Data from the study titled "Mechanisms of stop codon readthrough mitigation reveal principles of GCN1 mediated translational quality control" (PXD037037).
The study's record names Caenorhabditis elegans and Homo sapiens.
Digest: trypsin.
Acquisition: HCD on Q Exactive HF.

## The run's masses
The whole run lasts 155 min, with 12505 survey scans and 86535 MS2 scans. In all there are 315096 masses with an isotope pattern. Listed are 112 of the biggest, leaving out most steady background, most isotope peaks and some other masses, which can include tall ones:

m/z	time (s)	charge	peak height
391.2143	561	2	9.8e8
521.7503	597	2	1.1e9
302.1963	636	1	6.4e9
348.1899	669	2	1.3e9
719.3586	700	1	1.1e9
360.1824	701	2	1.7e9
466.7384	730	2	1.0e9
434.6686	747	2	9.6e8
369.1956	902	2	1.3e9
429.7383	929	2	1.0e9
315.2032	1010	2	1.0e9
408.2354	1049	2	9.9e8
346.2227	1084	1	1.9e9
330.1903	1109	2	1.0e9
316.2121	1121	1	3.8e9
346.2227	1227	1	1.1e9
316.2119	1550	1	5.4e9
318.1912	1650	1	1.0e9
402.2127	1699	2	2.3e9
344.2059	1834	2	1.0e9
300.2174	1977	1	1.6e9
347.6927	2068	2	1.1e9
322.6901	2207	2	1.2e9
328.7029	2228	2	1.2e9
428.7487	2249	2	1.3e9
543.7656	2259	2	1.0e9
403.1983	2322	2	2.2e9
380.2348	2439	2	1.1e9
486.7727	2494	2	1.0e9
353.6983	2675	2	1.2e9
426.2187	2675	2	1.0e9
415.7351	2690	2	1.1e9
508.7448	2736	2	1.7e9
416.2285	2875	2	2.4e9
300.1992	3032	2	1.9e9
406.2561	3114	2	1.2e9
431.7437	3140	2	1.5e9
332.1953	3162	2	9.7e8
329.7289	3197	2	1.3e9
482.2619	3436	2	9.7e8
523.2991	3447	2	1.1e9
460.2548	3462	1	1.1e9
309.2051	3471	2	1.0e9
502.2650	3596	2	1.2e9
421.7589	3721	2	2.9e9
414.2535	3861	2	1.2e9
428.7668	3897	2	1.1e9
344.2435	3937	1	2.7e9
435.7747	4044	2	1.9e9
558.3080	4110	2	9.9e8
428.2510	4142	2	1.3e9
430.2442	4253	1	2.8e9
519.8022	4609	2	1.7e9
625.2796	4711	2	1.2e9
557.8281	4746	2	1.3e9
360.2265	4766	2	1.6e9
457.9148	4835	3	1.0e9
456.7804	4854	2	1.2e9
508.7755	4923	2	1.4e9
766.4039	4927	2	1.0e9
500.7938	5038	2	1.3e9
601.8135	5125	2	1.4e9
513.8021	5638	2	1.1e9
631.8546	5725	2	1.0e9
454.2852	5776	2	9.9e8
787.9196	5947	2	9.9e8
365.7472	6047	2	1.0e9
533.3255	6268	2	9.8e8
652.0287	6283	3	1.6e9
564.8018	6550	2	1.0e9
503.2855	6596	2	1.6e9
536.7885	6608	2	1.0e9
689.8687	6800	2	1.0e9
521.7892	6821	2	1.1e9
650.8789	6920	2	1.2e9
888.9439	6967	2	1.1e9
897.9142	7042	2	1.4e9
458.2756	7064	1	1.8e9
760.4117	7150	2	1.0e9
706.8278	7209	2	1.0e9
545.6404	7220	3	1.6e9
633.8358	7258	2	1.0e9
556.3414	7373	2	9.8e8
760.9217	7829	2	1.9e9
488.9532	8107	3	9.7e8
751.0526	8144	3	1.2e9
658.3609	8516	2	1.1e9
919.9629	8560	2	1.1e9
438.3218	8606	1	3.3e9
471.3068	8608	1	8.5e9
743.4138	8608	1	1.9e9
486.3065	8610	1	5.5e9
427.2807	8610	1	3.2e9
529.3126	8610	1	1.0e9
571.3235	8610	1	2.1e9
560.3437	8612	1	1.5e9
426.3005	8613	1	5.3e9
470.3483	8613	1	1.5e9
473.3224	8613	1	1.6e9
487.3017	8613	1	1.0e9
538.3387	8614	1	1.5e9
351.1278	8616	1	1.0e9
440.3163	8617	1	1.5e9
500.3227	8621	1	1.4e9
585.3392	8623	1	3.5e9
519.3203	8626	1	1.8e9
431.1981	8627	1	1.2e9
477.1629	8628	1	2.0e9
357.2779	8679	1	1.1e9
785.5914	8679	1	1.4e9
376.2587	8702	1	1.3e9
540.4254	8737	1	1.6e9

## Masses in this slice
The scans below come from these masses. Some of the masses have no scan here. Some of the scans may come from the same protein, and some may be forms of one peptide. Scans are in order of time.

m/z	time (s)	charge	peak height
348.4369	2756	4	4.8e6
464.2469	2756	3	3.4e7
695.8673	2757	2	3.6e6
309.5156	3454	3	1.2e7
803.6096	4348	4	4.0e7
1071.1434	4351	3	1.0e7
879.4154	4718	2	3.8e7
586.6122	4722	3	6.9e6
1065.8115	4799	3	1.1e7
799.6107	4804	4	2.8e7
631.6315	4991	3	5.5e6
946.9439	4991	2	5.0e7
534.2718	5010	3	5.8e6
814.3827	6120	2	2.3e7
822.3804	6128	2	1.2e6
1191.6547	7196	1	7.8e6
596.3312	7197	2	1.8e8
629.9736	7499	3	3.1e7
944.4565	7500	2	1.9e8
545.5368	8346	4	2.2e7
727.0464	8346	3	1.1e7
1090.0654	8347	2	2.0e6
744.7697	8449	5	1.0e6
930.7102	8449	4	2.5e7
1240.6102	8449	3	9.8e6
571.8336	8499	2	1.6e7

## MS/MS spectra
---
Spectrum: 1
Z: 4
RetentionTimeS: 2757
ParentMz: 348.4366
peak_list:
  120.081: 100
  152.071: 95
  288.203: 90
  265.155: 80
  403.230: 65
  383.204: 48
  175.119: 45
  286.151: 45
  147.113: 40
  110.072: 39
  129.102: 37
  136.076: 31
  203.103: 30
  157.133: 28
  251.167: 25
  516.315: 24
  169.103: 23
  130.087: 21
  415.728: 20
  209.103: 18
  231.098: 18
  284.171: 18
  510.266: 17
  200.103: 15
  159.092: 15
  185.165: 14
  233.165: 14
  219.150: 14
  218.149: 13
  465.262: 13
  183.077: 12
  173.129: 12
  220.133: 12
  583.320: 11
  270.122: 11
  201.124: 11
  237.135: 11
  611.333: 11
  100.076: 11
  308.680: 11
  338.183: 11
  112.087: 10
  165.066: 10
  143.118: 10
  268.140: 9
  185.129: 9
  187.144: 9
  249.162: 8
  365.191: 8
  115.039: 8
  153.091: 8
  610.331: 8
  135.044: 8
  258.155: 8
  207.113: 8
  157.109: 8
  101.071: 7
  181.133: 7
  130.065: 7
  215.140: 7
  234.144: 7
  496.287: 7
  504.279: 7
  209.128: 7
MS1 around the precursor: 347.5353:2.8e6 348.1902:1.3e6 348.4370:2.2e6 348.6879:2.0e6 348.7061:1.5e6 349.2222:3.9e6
Peptide candidates: {"REPLAQWPEHK": 0.99}
Source protein: Vitellogenin-6 (vit-6, P18948)
Peaks accounted for: 101.071 imm Q; 110.072 imm H; 112.087 imm R-17; 129.102 y1-18; 130.087 y1-17; 147.113 y1; 159.092 imm W; 207.113 y3(2+); 258.155 a2; 268.140 b2-18; 284.171 y2; 286.151 b2; 365.191 b3-18; 383.204 b3; 496.287 b4; 510.266 y4

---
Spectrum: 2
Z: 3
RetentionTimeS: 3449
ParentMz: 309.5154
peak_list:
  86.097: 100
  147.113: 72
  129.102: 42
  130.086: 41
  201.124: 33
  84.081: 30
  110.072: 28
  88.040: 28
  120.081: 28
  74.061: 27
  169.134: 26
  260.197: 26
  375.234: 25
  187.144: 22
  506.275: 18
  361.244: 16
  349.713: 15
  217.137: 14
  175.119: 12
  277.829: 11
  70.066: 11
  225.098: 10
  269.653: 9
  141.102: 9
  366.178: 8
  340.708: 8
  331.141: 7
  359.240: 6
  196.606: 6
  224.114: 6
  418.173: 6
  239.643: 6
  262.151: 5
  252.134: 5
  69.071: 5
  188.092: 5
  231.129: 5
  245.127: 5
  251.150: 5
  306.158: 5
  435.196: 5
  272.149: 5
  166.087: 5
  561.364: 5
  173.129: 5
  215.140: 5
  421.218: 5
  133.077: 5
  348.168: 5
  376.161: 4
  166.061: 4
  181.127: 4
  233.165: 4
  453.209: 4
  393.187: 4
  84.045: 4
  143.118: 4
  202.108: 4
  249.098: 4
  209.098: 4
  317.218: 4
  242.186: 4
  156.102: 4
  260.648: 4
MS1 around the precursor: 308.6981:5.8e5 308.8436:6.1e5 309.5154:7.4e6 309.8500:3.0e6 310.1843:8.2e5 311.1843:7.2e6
Peptide candidates: {"DIHSLTLK": 0.99}
Source protein: Cullin-associated NEDD8-dissociated protein 1 (cand-1, G5ED41)
Peaks accounted for: 74.061 y1(2+); 84.081 imm K-17; 86.097 imm L/I; 88.040 a1; 110.072 imm H; 129.102 y1-18; 130.086 y1-17; 147.113 y1; 181.127 y3(2+); 187.144 internal LT-28; 201.124 a2; 215.140 internal LT; 225.098 internal HS; 242.186 y2-18; 251.150 internal IH; 260.197 y2; 340.708 y6-18(2+); 348.168 b3-18; 349.713 y6(2+); 361.244 y3; 366.178 b3; 435.196 b4-18; 453.209 b4; 561.364 y5

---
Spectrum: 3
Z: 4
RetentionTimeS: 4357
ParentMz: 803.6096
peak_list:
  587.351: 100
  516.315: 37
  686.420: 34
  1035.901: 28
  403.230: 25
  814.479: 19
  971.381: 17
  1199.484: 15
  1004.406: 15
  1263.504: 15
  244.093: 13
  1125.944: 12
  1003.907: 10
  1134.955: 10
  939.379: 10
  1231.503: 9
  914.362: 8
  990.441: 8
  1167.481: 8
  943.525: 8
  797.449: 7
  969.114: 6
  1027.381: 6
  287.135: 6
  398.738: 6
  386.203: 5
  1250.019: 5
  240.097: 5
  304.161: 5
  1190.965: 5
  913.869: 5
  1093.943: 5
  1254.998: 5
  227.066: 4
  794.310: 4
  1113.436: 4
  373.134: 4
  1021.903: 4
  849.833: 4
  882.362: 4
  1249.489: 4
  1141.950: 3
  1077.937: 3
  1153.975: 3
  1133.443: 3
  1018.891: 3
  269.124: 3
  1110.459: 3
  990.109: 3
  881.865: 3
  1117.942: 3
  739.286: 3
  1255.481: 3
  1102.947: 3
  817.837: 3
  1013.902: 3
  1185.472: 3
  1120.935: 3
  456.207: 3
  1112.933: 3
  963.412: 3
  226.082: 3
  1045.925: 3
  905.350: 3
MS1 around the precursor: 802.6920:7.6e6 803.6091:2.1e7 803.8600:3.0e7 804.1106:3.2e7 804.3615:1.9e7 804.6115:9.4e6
Peptide candidates: {"DQEM(+15.99)NYEESRREQDDEPTEQVAIVER": 0.90}
Source protein: Vitellogenin-6 (vit-6, P18948)
Peaks accounted for: 226.082 b2-18; 227.066 b2-17; 244.093 b2; 287.135 y2-17; 304.161 y2; 373.134 b3; 386.203 y3-17; 398.738 y7-18(2+); 403.230 y3; 456.207 internal PTEQ; 516.315 y4; 587.351 y5; 686.420 y6; 797.449 y7-17; 814.479 y7; 905.350 b14-17(2+); 913.869 b14(2+); 943.525 y8; 971.381 b15(2+); 990.109 y24(3+); 990.441 y24(3+) isotope; 1027.381 b16-17(2+); 1035.901 b16(2+); 1125.944 b18-18(2+); 1134.955 b18(2+); 1190.965 b19-17(2+); 1199.484 b19(2+); 1254.998 b20-17(2+); 1263.504 b20(2+)

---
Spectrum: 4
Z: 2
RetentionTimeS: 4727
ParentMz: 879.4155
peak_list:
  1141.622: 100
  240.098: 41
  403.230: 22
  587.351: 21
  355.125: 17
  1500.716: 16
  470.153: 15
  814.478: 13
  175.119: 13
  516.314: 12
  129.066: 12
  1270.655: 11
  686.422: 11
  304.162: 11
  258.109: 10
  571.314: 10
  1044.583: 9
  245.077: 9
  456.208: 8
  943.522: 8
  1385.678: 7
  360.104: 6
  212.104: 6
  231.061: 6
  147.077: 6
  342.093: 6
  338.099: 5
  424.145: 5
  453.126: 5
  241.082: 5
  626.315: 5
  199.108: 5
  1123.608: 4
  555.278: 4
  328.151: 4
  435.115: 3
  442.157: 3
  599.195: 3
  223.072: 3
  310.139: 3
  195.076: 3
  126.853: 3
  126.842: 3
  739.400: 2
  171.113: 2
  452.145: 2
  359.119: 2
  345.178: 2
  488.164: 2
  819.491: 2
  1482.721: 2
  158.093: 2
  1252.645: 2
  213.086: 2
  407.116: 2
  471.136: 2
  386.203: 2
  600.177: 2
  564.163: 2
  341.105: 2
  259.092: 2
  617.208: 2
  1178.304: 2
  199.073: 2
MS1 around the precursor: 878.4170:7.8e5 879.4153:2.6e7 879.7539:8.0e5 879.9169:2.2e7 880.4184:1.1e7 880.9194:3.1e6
Compared with scan 3, the neutral mass is about 1453.59 Da lighter. Shared peaks include that scan's y2, y3, y4, y5, y6, y7 and y8.
Peptide candidates: {"EQDDEPTEQVAIVER": 0.99}
Source protein: Vitellogenin-6 (vit-6, P18948)
Peaks accounted for: 158.093 y1-17; 171.113 internal VA; 175.119 y1; 199.108 internal PT; 231.061 internal DD; 240.098 b2-18; 241.082 b2-17; 245.077 internal DE; 258.109 b2; 304.162 y2; 310.139 internal EPT-18; 328.151 internal EPT; 342.093 internal DDE-18; 355.125 b3-18; 359.119 internal QDD; 360.104 internal DDE; 386.203 y3-17; 403.230 y3; 456.208 internal PTEQ; 470.153 b4-18; 471.136 b4-17; 488.164 b4; 516.314 y4; 555.278 internal PTEQV; 571.314 y10(2+); 587.351 y5; 599.195 b5-18; 600.177 b5-17; 617.208 b5; 626.315 internal PTEQVA; 686.422 y6; 814.478 y7; 943.522 y8; 1123.608 y10-18; 1141.622 y10; 1252.645 y11-18; 1270.655 y11; 1385.678 y12; 1482.721 y13-18; 1500.716 y13

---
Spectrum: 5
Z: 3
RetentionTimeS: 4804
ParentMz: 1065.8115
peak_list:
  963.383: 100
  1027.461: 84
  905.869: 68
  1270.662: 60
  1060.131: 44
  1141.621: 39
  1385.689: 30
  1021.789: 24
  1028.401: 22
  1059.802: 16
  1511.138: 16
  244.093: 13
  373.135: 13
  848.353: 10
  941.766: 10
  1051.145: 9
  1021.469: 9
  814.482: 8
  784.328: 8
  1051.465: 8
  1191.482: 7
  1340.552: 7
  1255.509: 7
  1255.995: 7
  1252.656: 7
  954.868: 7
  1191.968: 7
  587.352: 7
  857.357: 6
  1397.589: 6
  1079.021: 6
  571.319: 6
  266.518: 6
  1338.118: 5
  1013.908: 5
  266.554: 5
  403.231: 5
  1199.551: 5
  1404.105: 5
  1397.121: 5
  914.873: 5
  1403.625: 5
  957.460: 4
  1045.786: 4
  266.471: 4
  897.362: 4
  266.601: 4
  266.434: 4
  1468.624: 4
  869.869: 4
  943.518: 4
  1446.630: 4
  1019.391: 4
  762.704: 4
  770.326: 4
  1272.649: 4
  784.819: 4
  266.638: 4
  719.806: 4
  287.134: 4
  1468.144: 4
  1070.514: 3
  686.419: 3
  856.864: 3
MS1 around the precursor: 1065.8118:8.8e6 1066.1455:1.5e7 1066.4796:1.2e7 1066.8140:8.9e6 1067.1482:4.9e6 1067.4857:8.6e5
Compared with scan 3, this peptide measures about 16.00 Da lighter. Shared peaks include that scan's b2, b3, y3, y5, y6, y7 and y8. Moved by the same mass, divided by the ion's charge: scan 3's b14(2+) to 905.869, b15(2+) to 963.383, b19(2+) to 1191.482, b20(2+) to 1255.509.
Peptide candidates: {"DQEMNYEESRREQDDEPTEQVAIVER": 0.99}
Source protein: Vitellogenin-6 (vit-6, P18948)
Peaks accounted for: 244.093 b2; 287.134 y2-17; 373.135 b3; 403.231 y3; 571.319 y10(2+); 587.352 y5; 686.419 y6; 719.806 b11(2+); 784.328 b12(2+); 814.482 y7; 848.353 b13(2+); 897.362 b14-17(2+); 905.869 b14(2+); 941.766 y23(3+); 943.518 y8; 954.868 b15-17(2+); 957.460 y16(2+); 963.383 b15(2+); 1019.391 b16-17(2+); 1027.461 y25(3+); 1059.802 precursor-18(3+); 1060.131 precursor-17(3+); 1070.514 y18-17(2+); 1079.021 y18(2+); 1141.621 y10; 1191.482 b19(2+); 1199.551 y20-17(2+); 1252.656 y11-18; 1255.509 b20(2+); 1270.662 y11; 1338.118 y22-17(2+); 1340.552 b22(2+); 1385.689 y12; 1397.121 b23(2+); 1403.625 y23-17(2+); 1446.630 b24(2+); 1468.144 y24-17(2+); 1511.138 b25(2+)

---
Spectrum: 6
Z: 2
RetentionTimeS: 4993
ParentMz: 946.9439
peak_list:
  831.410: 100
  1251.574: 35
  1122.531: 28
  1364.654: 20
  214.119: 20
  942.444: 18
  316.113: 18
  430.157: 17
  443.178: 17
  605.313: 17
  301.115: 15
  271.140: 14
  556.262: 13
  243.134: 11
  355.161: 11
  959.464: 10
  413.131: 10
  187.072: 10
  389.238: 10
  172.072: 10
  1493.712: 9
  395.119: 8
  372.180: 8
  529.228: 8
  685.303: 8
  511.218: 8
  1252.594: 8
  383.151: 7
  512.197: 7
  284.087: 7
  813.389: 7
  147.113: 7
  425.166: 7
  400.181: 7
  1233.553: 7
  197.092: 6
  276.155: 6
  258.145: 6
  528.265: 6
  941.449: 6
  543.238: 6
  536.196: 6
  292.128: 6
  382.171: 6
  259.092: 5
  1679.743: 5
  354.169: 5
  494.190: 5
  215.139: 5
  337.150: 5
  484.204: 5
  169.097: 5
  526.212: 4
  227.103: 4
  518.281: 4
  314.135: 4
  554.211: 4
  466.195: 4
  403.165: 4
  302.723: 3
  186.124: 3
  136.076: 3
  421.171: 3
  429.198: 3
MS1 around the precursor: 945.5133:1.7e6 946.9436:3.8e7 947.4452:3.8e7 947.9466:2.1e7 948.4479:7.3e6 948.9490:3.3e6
Peptide candidates: {"VNGEEIEYQPESEIEK": 0.99}
Source protein: Vitellogenin-6 (vit-6, P18948)
Peaks accounted for: 136.076 imm Y; 147.113 y1; 172.072 internal NG; 186.124 a2; 187.072 internal GE; 197.092 b2-17; 214.119 b2; 215.139 internal EI-28; 227.103 internal PE; 243.134 internal EI; 258.145 y2-18; 259.092 internal EE; 271.140 b3; 276.155 y2; 292.128 internal YQ; 301.115 internal NGE; 314.135 internal PES; 316.113 internal GEE; 337.150 internal QPE-18; 355.161 internal QPE; 382.171 b4-18; 383.151 b4-17; 389.238 y3; 400.181 b4; 421.171 internal EYQ; 429.198 internal GEEI; 430.157 internal NGEE; 443.178 internal PESE; 511.218 b5-18; 512.197 b5-17; 518.281 y4; 529.228 b5; 556.262 internal PESEI; 605.313 y5; 685.303 internal PESEIE; 813.389 y7-18; 831.410 y7; 941.449 y8-18; 942.444 y8-17; 959.464 y8; 1122.531 y9; 1233.553 y10-18; 1251.574 y10; 1364.654 y11; 1493.712 y12

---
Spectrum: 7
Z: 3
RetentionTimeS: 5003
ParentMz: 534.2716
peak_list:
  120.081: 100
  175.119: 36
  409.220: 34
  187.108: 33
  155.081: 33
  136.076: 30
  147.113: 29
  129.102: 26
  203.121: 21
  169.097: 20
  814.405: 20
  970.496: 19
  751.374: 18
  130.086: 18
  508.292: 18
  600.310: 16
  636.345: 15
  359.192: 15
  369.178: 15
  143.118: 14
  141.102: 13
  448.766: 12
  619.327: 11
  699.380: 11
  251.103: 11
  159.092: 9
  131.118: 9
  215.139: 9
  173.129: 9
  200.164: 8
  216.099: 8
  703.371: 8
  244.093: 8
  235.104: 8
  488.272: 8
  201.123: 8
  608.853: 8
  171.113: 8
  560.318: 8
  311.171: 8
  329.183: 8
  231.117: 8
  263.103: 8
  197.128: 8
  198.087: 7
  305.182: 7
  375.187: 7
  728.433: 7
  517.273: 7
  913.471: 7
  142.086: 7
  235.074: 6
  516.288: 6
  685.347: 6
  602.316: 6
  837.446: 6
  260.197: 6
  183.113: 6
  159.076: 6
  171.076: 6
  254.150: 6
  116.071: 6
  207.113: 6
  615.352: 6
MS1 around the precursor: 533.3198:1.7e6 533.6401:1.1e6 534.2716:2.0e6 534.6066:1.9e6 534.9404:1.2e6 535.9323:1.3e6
Peptide candidates: {"STK(+58.01)INTFDQVAYR": 0.75, "something unlisted": 0.25}
Source protein: Vitellogenin-6 (vit-6, P18948), if the peptide is right
Peaks accounted for: 120.081 imm F; 136.076 imm Y; 171.076 b2-18; 175.119 y1; 311.171 internal INT-18; 329.183 internal INT; 375.187 b3; 409.220 y3; 488.272 b4; 508.292 y4; 602.316 b5; 619.327 y5-17; 636.345 y5; 685.347 b6-18; 703.371 b6; 751.374 y6

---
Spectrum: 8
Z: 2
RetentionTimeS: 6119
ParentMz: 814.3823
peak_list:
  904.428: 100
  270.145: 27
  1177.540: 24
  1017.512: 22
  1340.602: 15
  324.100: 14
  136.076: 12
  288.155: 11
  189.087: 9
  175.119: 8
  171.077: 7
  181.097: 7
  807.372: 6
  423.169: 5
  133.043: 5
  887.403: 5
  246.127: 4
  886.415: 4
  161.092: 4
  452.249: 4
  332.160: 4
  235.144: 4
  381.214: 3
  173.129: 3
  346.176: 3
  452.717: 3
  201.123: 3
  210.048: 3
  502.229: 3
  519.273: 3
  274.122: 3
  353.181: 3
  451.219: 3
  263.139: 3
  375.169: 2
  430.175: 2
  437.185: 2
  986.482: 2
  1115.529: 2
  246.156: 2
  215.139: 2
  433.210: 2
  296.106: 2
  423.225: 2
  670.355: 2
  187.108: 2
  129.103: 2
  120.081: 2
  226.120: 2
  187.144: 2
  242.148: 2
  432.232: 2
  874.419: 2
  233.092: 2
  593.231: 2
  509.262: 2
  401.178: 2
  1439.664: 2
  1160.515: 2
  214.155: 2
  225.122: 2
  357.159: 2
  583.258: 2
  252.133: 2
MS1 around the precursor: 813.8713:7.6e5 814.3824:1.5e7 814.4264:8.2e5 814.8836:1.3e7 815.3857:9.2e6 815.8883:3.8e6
Peptide candidates: {"TSVYC(+57.02)LPSSNSWAR": 0.99}
Source protein: Vitellogenin-6 (vit-6, P18948)
Peaks accounted for: 133.043 imm C(cam); 136.076 imm Y; 161.092 a2; 171.077 b2-18; 175.119 y1; 187.108 internal SV; 189.087 b2; 235.144 internal VY-28; 246.127 internal C(+57.02)L-28; 246.156 y2; 263.139 internal VY; 270.145 b3-18; 274.122 internal C(+57.02)L; 288.155 b3; 296.106 internal YC(+57.02)-28; 324.100 internal YC(+57.02); 423.169 internal VYC(+57.02); 423.225 a4; 432.232 y3; 433.210 b4-18; 437.185 internal YC(+57.02)L; 451.219 b4; 452.717 y8(2+); 509.262 y9(2+); 807.372 y7; 886.415 y8-18; 887.403 y8-17; 904.428 y8; 1017.512 y9; 1160.515 y10-17; 1177.540 y10; 1340.602 y11; 1439.664 y12

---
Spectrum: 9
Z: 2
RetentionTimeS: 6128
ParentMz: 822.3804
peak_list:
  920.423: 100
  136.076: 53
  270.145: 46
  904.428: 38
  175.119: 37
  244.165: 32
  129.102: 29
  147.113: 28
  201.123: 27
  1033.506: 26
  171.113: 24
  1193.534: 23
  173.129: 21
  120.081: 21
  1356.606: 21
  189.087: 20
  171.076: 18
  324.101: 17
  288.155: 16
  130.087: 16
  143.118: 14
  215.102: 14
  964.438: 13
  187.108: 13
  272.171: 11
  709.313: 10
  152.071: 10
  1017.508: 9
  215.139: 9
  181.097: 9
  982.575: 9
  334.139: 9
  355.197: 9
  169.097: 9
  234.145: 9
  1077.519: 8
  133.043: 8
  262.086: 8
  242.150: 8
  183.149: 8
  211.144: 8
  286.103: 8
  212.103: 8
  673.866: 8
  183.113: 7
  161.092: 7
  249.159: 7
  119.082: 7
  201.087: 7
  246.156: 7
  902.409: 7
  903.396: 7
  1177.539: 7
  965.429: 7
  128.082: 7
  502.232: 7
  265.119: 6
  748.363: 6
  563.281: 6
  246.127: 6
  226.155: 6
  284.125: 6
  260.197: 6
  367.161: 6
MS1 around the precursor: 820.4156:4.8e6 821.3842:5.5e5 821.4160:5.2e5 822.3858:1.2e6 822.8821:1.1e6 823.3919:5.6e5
Against scan 8, the neutral mass is about 16.00 Da heavier. Recurring here: scan 8's b2, b3, y1 and y2. Moved by the same mass: scan 8's y8 to 920.423, y9 to 1033.506, y10 to 1193.534, y11 to 1356.606.
Peptide candidates: {"TSVYC(+57.02)LPSSNSW(+15.99)AR": 0.50, "TSVYC(+57.02)LP(+15.99)SSNSWAR": 0.20, "something unlisted": 0.30}
The site of the modification is ambiguous.
Source protein: Vitellogenin-6 (vit-6, P18948), if the peptide is right
Peaks accounted for, assuming the first: 133.043 imm C(cam); 136.076 imm Y; 161.092 a2; 171.076 b2-18; 175.119 y1; 189.087 b2; 246.156 y2; 270.145 b3-18; 288.155 b3; 902.409 y8-18; 903.396 y8-17; 920.423 y8; 1033.506 y9; 1193.534 y10; 1356.606 y11

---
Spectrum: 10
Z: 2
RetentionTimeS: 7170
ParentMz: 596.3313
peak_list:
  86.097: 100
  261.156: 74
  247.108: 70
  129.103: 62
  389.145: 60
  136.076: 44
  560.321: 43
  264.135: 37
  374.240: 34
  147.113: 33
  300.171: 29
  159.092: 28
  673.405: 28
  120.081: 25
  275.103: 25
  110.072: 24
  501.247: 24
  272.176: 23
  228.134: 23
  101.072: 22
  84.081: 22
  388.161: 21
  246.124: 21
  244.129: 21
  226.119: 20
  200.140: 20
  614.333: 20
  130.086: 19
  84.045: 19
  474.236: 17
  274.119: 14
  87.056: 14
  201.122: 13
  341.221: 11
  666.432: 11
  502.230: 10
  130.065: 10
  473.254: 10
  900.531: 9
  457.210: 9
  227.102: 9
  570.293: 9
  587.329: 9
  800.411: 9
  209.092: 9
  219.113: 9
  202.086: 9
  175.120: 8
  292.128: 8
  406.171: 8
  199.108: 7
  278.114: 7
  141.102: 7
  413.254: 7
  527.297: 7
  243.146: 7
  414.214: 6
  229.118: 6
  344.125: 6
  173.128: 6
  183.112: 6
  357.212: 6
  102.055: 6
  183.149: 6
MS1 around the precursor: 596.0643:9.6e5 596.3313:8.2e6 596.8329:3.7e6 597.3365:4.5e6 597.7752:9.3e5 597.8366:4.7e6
Peptide candidates: {"QYNIIWLNK": 0.99}
Source protein: Vitellogenin-6 (vit-6, P18948)
Peaks accounted for: 84.045 imm Q-17; 84.081 imm K-17; 86.097 imm L/I; 87.056 imm N; 101.072 a1; 129.103 y1-18; 130.086 y1-17; 136.076 imm Y; 147.113 y1; 159.092 imm W; 200.140 internal NI-28; 228.134 internal NI; 243.146 y2-18; 244.129 y2-17; 261.156 y2; 264.135 a2; 272.176 internal IW-28; 274.119 b2-18; 275.103 b2-17; 278.114 internal YN; 292.128 b2; 300.171 internal IW; 341.221 internal NII; 357.212 y3-17; 374.240 y3; 388.161 b3-18; 389.145 b3-17; 406.171 b3; 413.254 internal IIW; 414.214 internal WLN; 501.247 b4-18; 502.230 b4-17; 527.297 internal NIIW; 560.321 y4; 587.329 precursor-18(2+); 614.333 b5-18; 673.405 y5; 800.411 b6-18; 900.531 y7

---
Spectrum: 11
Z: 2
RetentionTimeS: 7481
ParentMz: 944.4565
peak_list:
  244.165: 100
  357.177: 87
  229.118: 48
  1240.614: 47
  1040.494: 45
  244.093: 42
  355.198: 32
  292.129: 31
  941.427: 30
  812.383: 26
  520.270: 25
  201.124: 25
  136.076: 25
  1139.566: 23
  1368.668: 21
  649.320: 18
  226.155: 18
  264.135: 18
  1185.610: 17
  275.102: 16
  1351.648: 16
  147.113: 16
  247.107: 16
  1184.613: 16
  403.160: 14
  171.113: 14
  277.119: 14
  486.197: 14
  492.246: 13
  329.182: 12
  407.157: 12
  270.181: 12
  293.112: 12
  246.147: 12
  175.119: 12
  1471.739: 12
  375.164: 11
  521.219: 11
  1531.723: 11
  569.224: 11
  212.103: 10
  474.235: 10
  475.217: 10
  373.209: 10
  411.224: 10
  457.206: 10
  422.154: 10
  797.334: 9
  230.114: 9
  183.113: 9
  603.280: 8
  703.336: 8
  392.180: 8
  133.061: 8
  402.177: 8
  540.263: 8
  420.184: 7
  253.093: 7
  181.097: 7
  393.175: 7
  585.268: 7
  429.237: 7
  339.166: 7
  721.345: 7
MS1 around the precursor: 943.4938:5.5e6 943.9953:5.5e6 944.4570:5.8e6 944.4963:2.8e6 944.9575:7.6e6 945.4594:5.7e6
Peptide candidates: {"LDQYQTVVEYEFEPK": 0.99}
Source protein: Vitellogenin-6 (vit-6, P18948)
Peaks accounted for: 136.076 imm Y; 147.113 y1; 201.124 a2; 212.103 internal QT-18; 226.155 y2-18; 229.118 b2; 230.114 internal QT; 244.093 internal DQ; 244.165 y2; 264.135 internal QY-28; 275.102 internal EY-18; 277.119 internal EF; 292.129 internal QY; 293.112 internal EY; 329.182 a3; 339.166 b3-18; 355.198 y3-18; 357.177 b3; 373.209 y3; 375.164 internal YQT-18; 392.180 internal VEY; 393.175 internal YQT; 407.157 internal DQY; 422.154 internal EYE; 429.237 internal TVVE; 492.246 internal YQTV; 569.224 internal EYEF; 649.320 y5; 812.383 y6; 941.427 y7; 1040.494 y8; 1139.566 y9; 1240.614 y10; 1351.648 y11-17; 1368.668 y11; 1531.723 y12

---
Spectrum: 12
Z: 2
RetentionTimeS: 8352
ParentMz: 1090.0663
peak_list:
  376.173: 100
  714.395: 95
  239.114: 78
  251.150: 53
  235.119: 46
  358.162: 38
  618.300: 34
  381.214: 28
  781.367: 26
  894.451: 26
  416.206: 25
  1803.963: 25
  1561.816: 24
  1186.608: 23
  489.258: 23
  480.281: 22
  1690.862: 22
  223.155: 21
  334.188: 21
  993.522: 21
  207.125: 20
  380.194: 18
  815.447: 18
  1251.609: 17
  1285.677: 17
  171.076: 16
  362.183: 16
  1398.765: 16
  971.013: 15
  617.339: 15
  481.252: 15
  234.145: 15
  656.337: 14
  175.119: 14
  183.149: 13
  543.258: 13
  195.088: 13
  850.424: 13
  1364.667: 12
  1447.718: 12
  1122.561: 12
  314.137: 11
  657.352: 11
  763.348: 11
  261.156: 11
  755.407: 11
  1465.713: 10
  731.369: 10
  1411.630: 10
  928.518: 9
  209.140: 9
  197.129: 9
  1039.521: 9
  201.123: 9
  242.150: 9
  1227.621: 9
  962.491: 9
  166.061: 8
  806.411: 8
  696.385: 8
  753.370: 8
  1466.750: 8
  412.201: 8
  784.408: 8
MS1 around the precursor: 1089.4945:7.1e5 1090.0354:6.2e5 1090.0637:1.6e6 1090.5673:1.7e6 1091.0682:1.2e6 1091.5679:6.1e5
Peptide candidates: {"THHLEYLVEELTPHVFSK": 0.99}
Source protein: Cullin-associated NEDD8-dissociated protein 1 (cand-1, G5ED41)
Peaks accounted for: 207.125 internal PH-28; 223.155 internal HL-28; 234.145 y2; 235.119 internal PH; 239.114 b2; 251.150 internal HL; 334.188 internal PHV; 358.162 b3-18; 362.183 internal HLE-18; 376.173 b3; 380.194 internal HLE; 381.214 y3; 480.281 y4; 489.258 b4; 543.258 internal HLEY; 617.339 y5; 618.300 b5; 696.385 y6-18; 714.395 y6; 753.370 a6; 763.348 b6-18; 781.367 b6; 815.447 y7; 850.424 b14(2+); 894.451 b7; 928.518 y8; 962.491 y16-17(2+); 971.013 y16(2+); 993.522 b8; 1039.521 y17(2+); 1122.561 b9; 1186.608 y10; 1251.609 b10; 1285.677 y11; 1364.667 b11; 1398.765 y12; 1447.718 b12-18; 1465.713 b12; 1561.816 y13; 1690.862 y14; 1803.963 y15

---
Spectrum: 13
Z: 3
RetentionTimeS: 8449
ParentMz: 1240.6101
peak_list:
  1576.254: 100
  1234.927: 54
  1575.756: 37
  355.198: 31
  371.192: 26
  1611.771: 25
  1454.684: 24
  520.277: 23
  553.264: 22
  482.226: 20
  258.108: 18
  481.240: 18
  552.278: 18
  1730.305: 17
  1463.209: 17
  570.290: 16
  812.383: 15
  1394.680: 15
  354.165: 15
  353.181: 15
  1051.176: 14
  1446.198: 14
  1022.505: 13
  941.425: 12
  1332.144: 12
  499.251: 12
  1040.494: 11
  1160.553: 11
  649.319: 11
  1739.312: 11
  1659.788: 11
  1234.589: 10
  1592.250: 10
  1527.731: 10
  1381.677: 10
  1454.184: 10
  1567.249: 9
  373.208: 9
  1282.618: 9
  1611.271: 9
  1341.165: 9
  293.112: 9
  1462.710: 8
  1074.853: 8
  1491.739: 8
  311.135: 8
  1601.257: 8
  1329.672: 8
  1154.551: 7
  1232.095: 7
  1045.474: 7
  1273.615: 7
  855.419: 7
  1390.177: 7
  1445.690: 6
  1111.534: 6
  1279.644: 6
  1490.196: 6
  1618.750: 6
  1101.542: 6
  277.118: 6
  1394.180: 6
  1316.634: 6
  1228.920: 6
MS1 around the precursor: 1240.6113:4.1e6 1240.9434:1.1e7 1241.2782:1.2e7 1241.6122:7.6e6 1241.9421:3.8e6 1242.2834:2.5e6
Compared with scan 11, this peptide measures about 1831.91 Da heavier. Recurring here: that scan's y3, y5, y6, y7 and y8.
Peptide candidates: {"QIEQAPEHETLLEASRLDQYQTVVEYEFEPK": 0.98}
Source protein: Vitellogenin-6 (vit-6, P18948)
Peaks accounted for: 258.108 internal EQ; 277.118 internal EF; 293.112 internal EY; 353.181 b3-18; 354.165 b3-17; 355.198 y3-18; 371.192 b3; 373.208 y3; 481.240 b4-18; 482.226 b4-17; 499.251 b4; 520.277 y4; 552.278 b5-18; 553.264 b5-17; 570.290 b5; 649.319 y5; 812.383 y6; 941.425 y7; 1022.505 y16(2+); 1040.494 y8; 1101.542 y18(2+); 1232.095 b21-17(2+); 1234.589 precursor-18(3+); 1234.927 precursor-17(3+); 1282.618 b22-17(2+); 1329.672 y22(2+); 1332.144 b23-17(2+); 1381.677 b24-17(2+); 1394.180 y23(2+); 1394.680 y23(2+) isotope; 1446.198 b25-17(2+); 1462.710 y24(2+); 1463.209 y24(2+) isotope; 1527.731 b26-17(2+); 1567.249 y26-17(2+); 1575.756 y26(2+); 1576.254 y26(2+) isotope; 1592.250 b27-17(2+); 1611.271 y27(2+); 1611.771 y27(2+) isotope; 1659.788 y13; 1730.305 b29-17(2+)

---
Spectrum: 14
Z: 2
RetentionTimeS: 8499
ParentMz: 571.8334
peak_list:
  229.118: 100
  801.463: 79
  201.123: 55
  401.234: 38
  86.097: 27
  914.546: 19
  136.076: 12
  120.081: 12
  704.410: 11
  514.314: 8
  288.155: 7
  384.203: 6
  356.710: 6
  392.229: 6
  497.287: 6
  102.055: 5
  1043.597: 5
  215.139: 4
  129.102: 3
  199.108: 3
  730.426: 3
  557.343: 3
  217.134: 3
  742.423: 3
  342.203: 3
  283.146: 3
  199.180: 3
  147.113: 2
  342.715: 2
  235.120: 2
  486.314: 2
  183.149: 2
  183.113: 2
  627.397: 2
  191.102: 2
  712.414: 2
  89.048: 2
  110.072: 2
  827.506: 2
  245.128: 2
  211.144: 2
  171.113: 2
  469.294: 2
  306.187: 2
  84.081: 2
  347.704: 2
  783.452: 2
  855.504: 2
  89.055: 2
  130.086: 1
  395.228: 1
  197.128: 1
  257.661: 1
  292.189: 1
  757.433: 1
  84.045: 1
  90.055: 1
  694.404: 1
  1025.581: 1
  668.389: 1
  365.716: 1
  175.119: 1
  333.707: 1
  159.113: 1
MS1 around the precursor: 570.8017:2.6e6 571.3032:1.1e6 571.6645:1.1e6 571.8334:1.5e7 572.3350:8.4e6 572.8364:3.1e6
Peptide candidates: {"VELPFRLPTA": 0.99}
Source protein: Vitellogenin-6 (vit-6, P18948)
Peaks accounted for: 84.045 imm E-18; 86.097 imm L/I; 90.055 y1; 102.055 imm E; 120.081 imm F; 171.113 internal PT-28; 183.149 internal LP-28; 191.102 y2; 199.108 internal PT; 201.123 a2; 211.144 internal LP; 217.134 internal PF-28; 229.118 b2; 245.128 internal PF; 288.155 y3; 342.203 b3; 392.229 y7-18(2+); 401.234 y4; 514.314 internal LPFR; 557.343 y5; 704.410 y6; 712.414 internal PFRLPT; 742.423 b6; 783.452 y7-18; 801.463 y7; 855.504 b7; 914.546 y8; 1025.581 y9-18; 1043.597 y9

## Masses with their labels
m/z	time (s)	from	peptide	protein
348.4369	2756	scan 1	REPLAQWPEHK	vit-6
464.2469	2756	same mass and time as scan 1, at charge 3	REPLAQWPEHK	vit-6
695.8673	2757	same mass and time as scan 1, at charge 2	REPLAQWPEHK	vit-6
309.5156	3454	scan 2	DIHSLTLK	cand-1
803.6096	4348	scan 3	DQEM(+15.99)NYEESRREQDDEPTEQVAIVER	vit-6
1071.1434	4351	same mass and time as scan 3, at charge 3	DQEM(+15.99)NYEESRREQDDEPTEQVAIVER	vit-6
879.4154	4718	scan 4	EQDDEPTEQVAIVER	vit-6
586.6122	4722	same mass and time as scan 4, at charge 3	EQDDEPTEQVAIVER	vit-6
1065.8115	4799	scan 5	DQEMNYEESRREQDDEPTEQVAIVER	vit-6
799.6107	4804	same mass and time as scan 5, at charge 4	DQEMNYEESRREQDDEPTEQVAIVER	vit-6
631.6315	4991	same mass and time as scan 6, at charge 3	VNGEEIEYQPESEIEK	vit-6
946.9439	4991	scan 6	VNGEEIEYQPESEIEK	vit-6
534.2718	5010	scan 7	STK(+58.01)INTFDQVAYR (uncertain)	vit-6, if the peptide is right
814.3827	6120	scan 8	TSVYC(+57.02)LPSSNSWAR	vit-6
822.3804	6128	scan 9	TSVYC(+57.02)LPSSNSW(+15.99)AR (uncertain)	vit-6, if the peptide is right
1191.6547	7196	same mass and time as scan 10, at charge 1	QYNIIWLNK	vit-6
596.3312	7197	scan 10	QYNIIWLNK	vit-6
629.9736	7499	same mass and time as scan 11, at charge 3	LDQYQTVVEYEFEPK	vit-6
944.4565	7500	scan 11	LDQYQTVVEYEFEPK	vit-6
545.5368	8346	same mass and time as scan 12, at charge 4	THHLEYLVEELTPHVFSK	cand-1
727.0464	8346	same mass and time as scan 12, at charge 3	THHLEYLVEELTPHVFSK	cand-1
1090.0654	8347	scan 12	THHLEYLVEELTPHVFSK	cand-1
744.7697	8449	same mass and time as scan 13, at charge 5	QIEQAPEHETLLEASRLDQYQTVVEYEFEPK	vit-6
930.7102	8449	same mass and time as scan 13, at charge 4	QIEQAPEHETLLEASRLDQYQTVVEYEFEPK	vit-6
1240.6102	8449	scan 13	QIEQAPEHETLLEASRLDQYQTVVEYEFEPK	vit-6
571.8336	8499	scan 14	VELPFRLPTA	vit-6

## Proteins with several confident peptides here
- Scans 1, 3, 4, 5, 6, 8, 10, 11, 13 and 14: 9 peptides of Vitellogenin-6 (vit-6, P18948). These scans cover residues 1205-1235, 1303-1312, 1419-1434, 1436-1444, 1539-1564, 1592-1605 and 1613-1623 of its 1651 residues. Scans 7 and 9 may belong here too.
- Scans 2 and 12: 2 peptides of Cullin-associated NEDD8-dissociated protein 1 (cand-1, G5ED41). These scans cover residues 81-98 and 104-111 of its 1274 residues.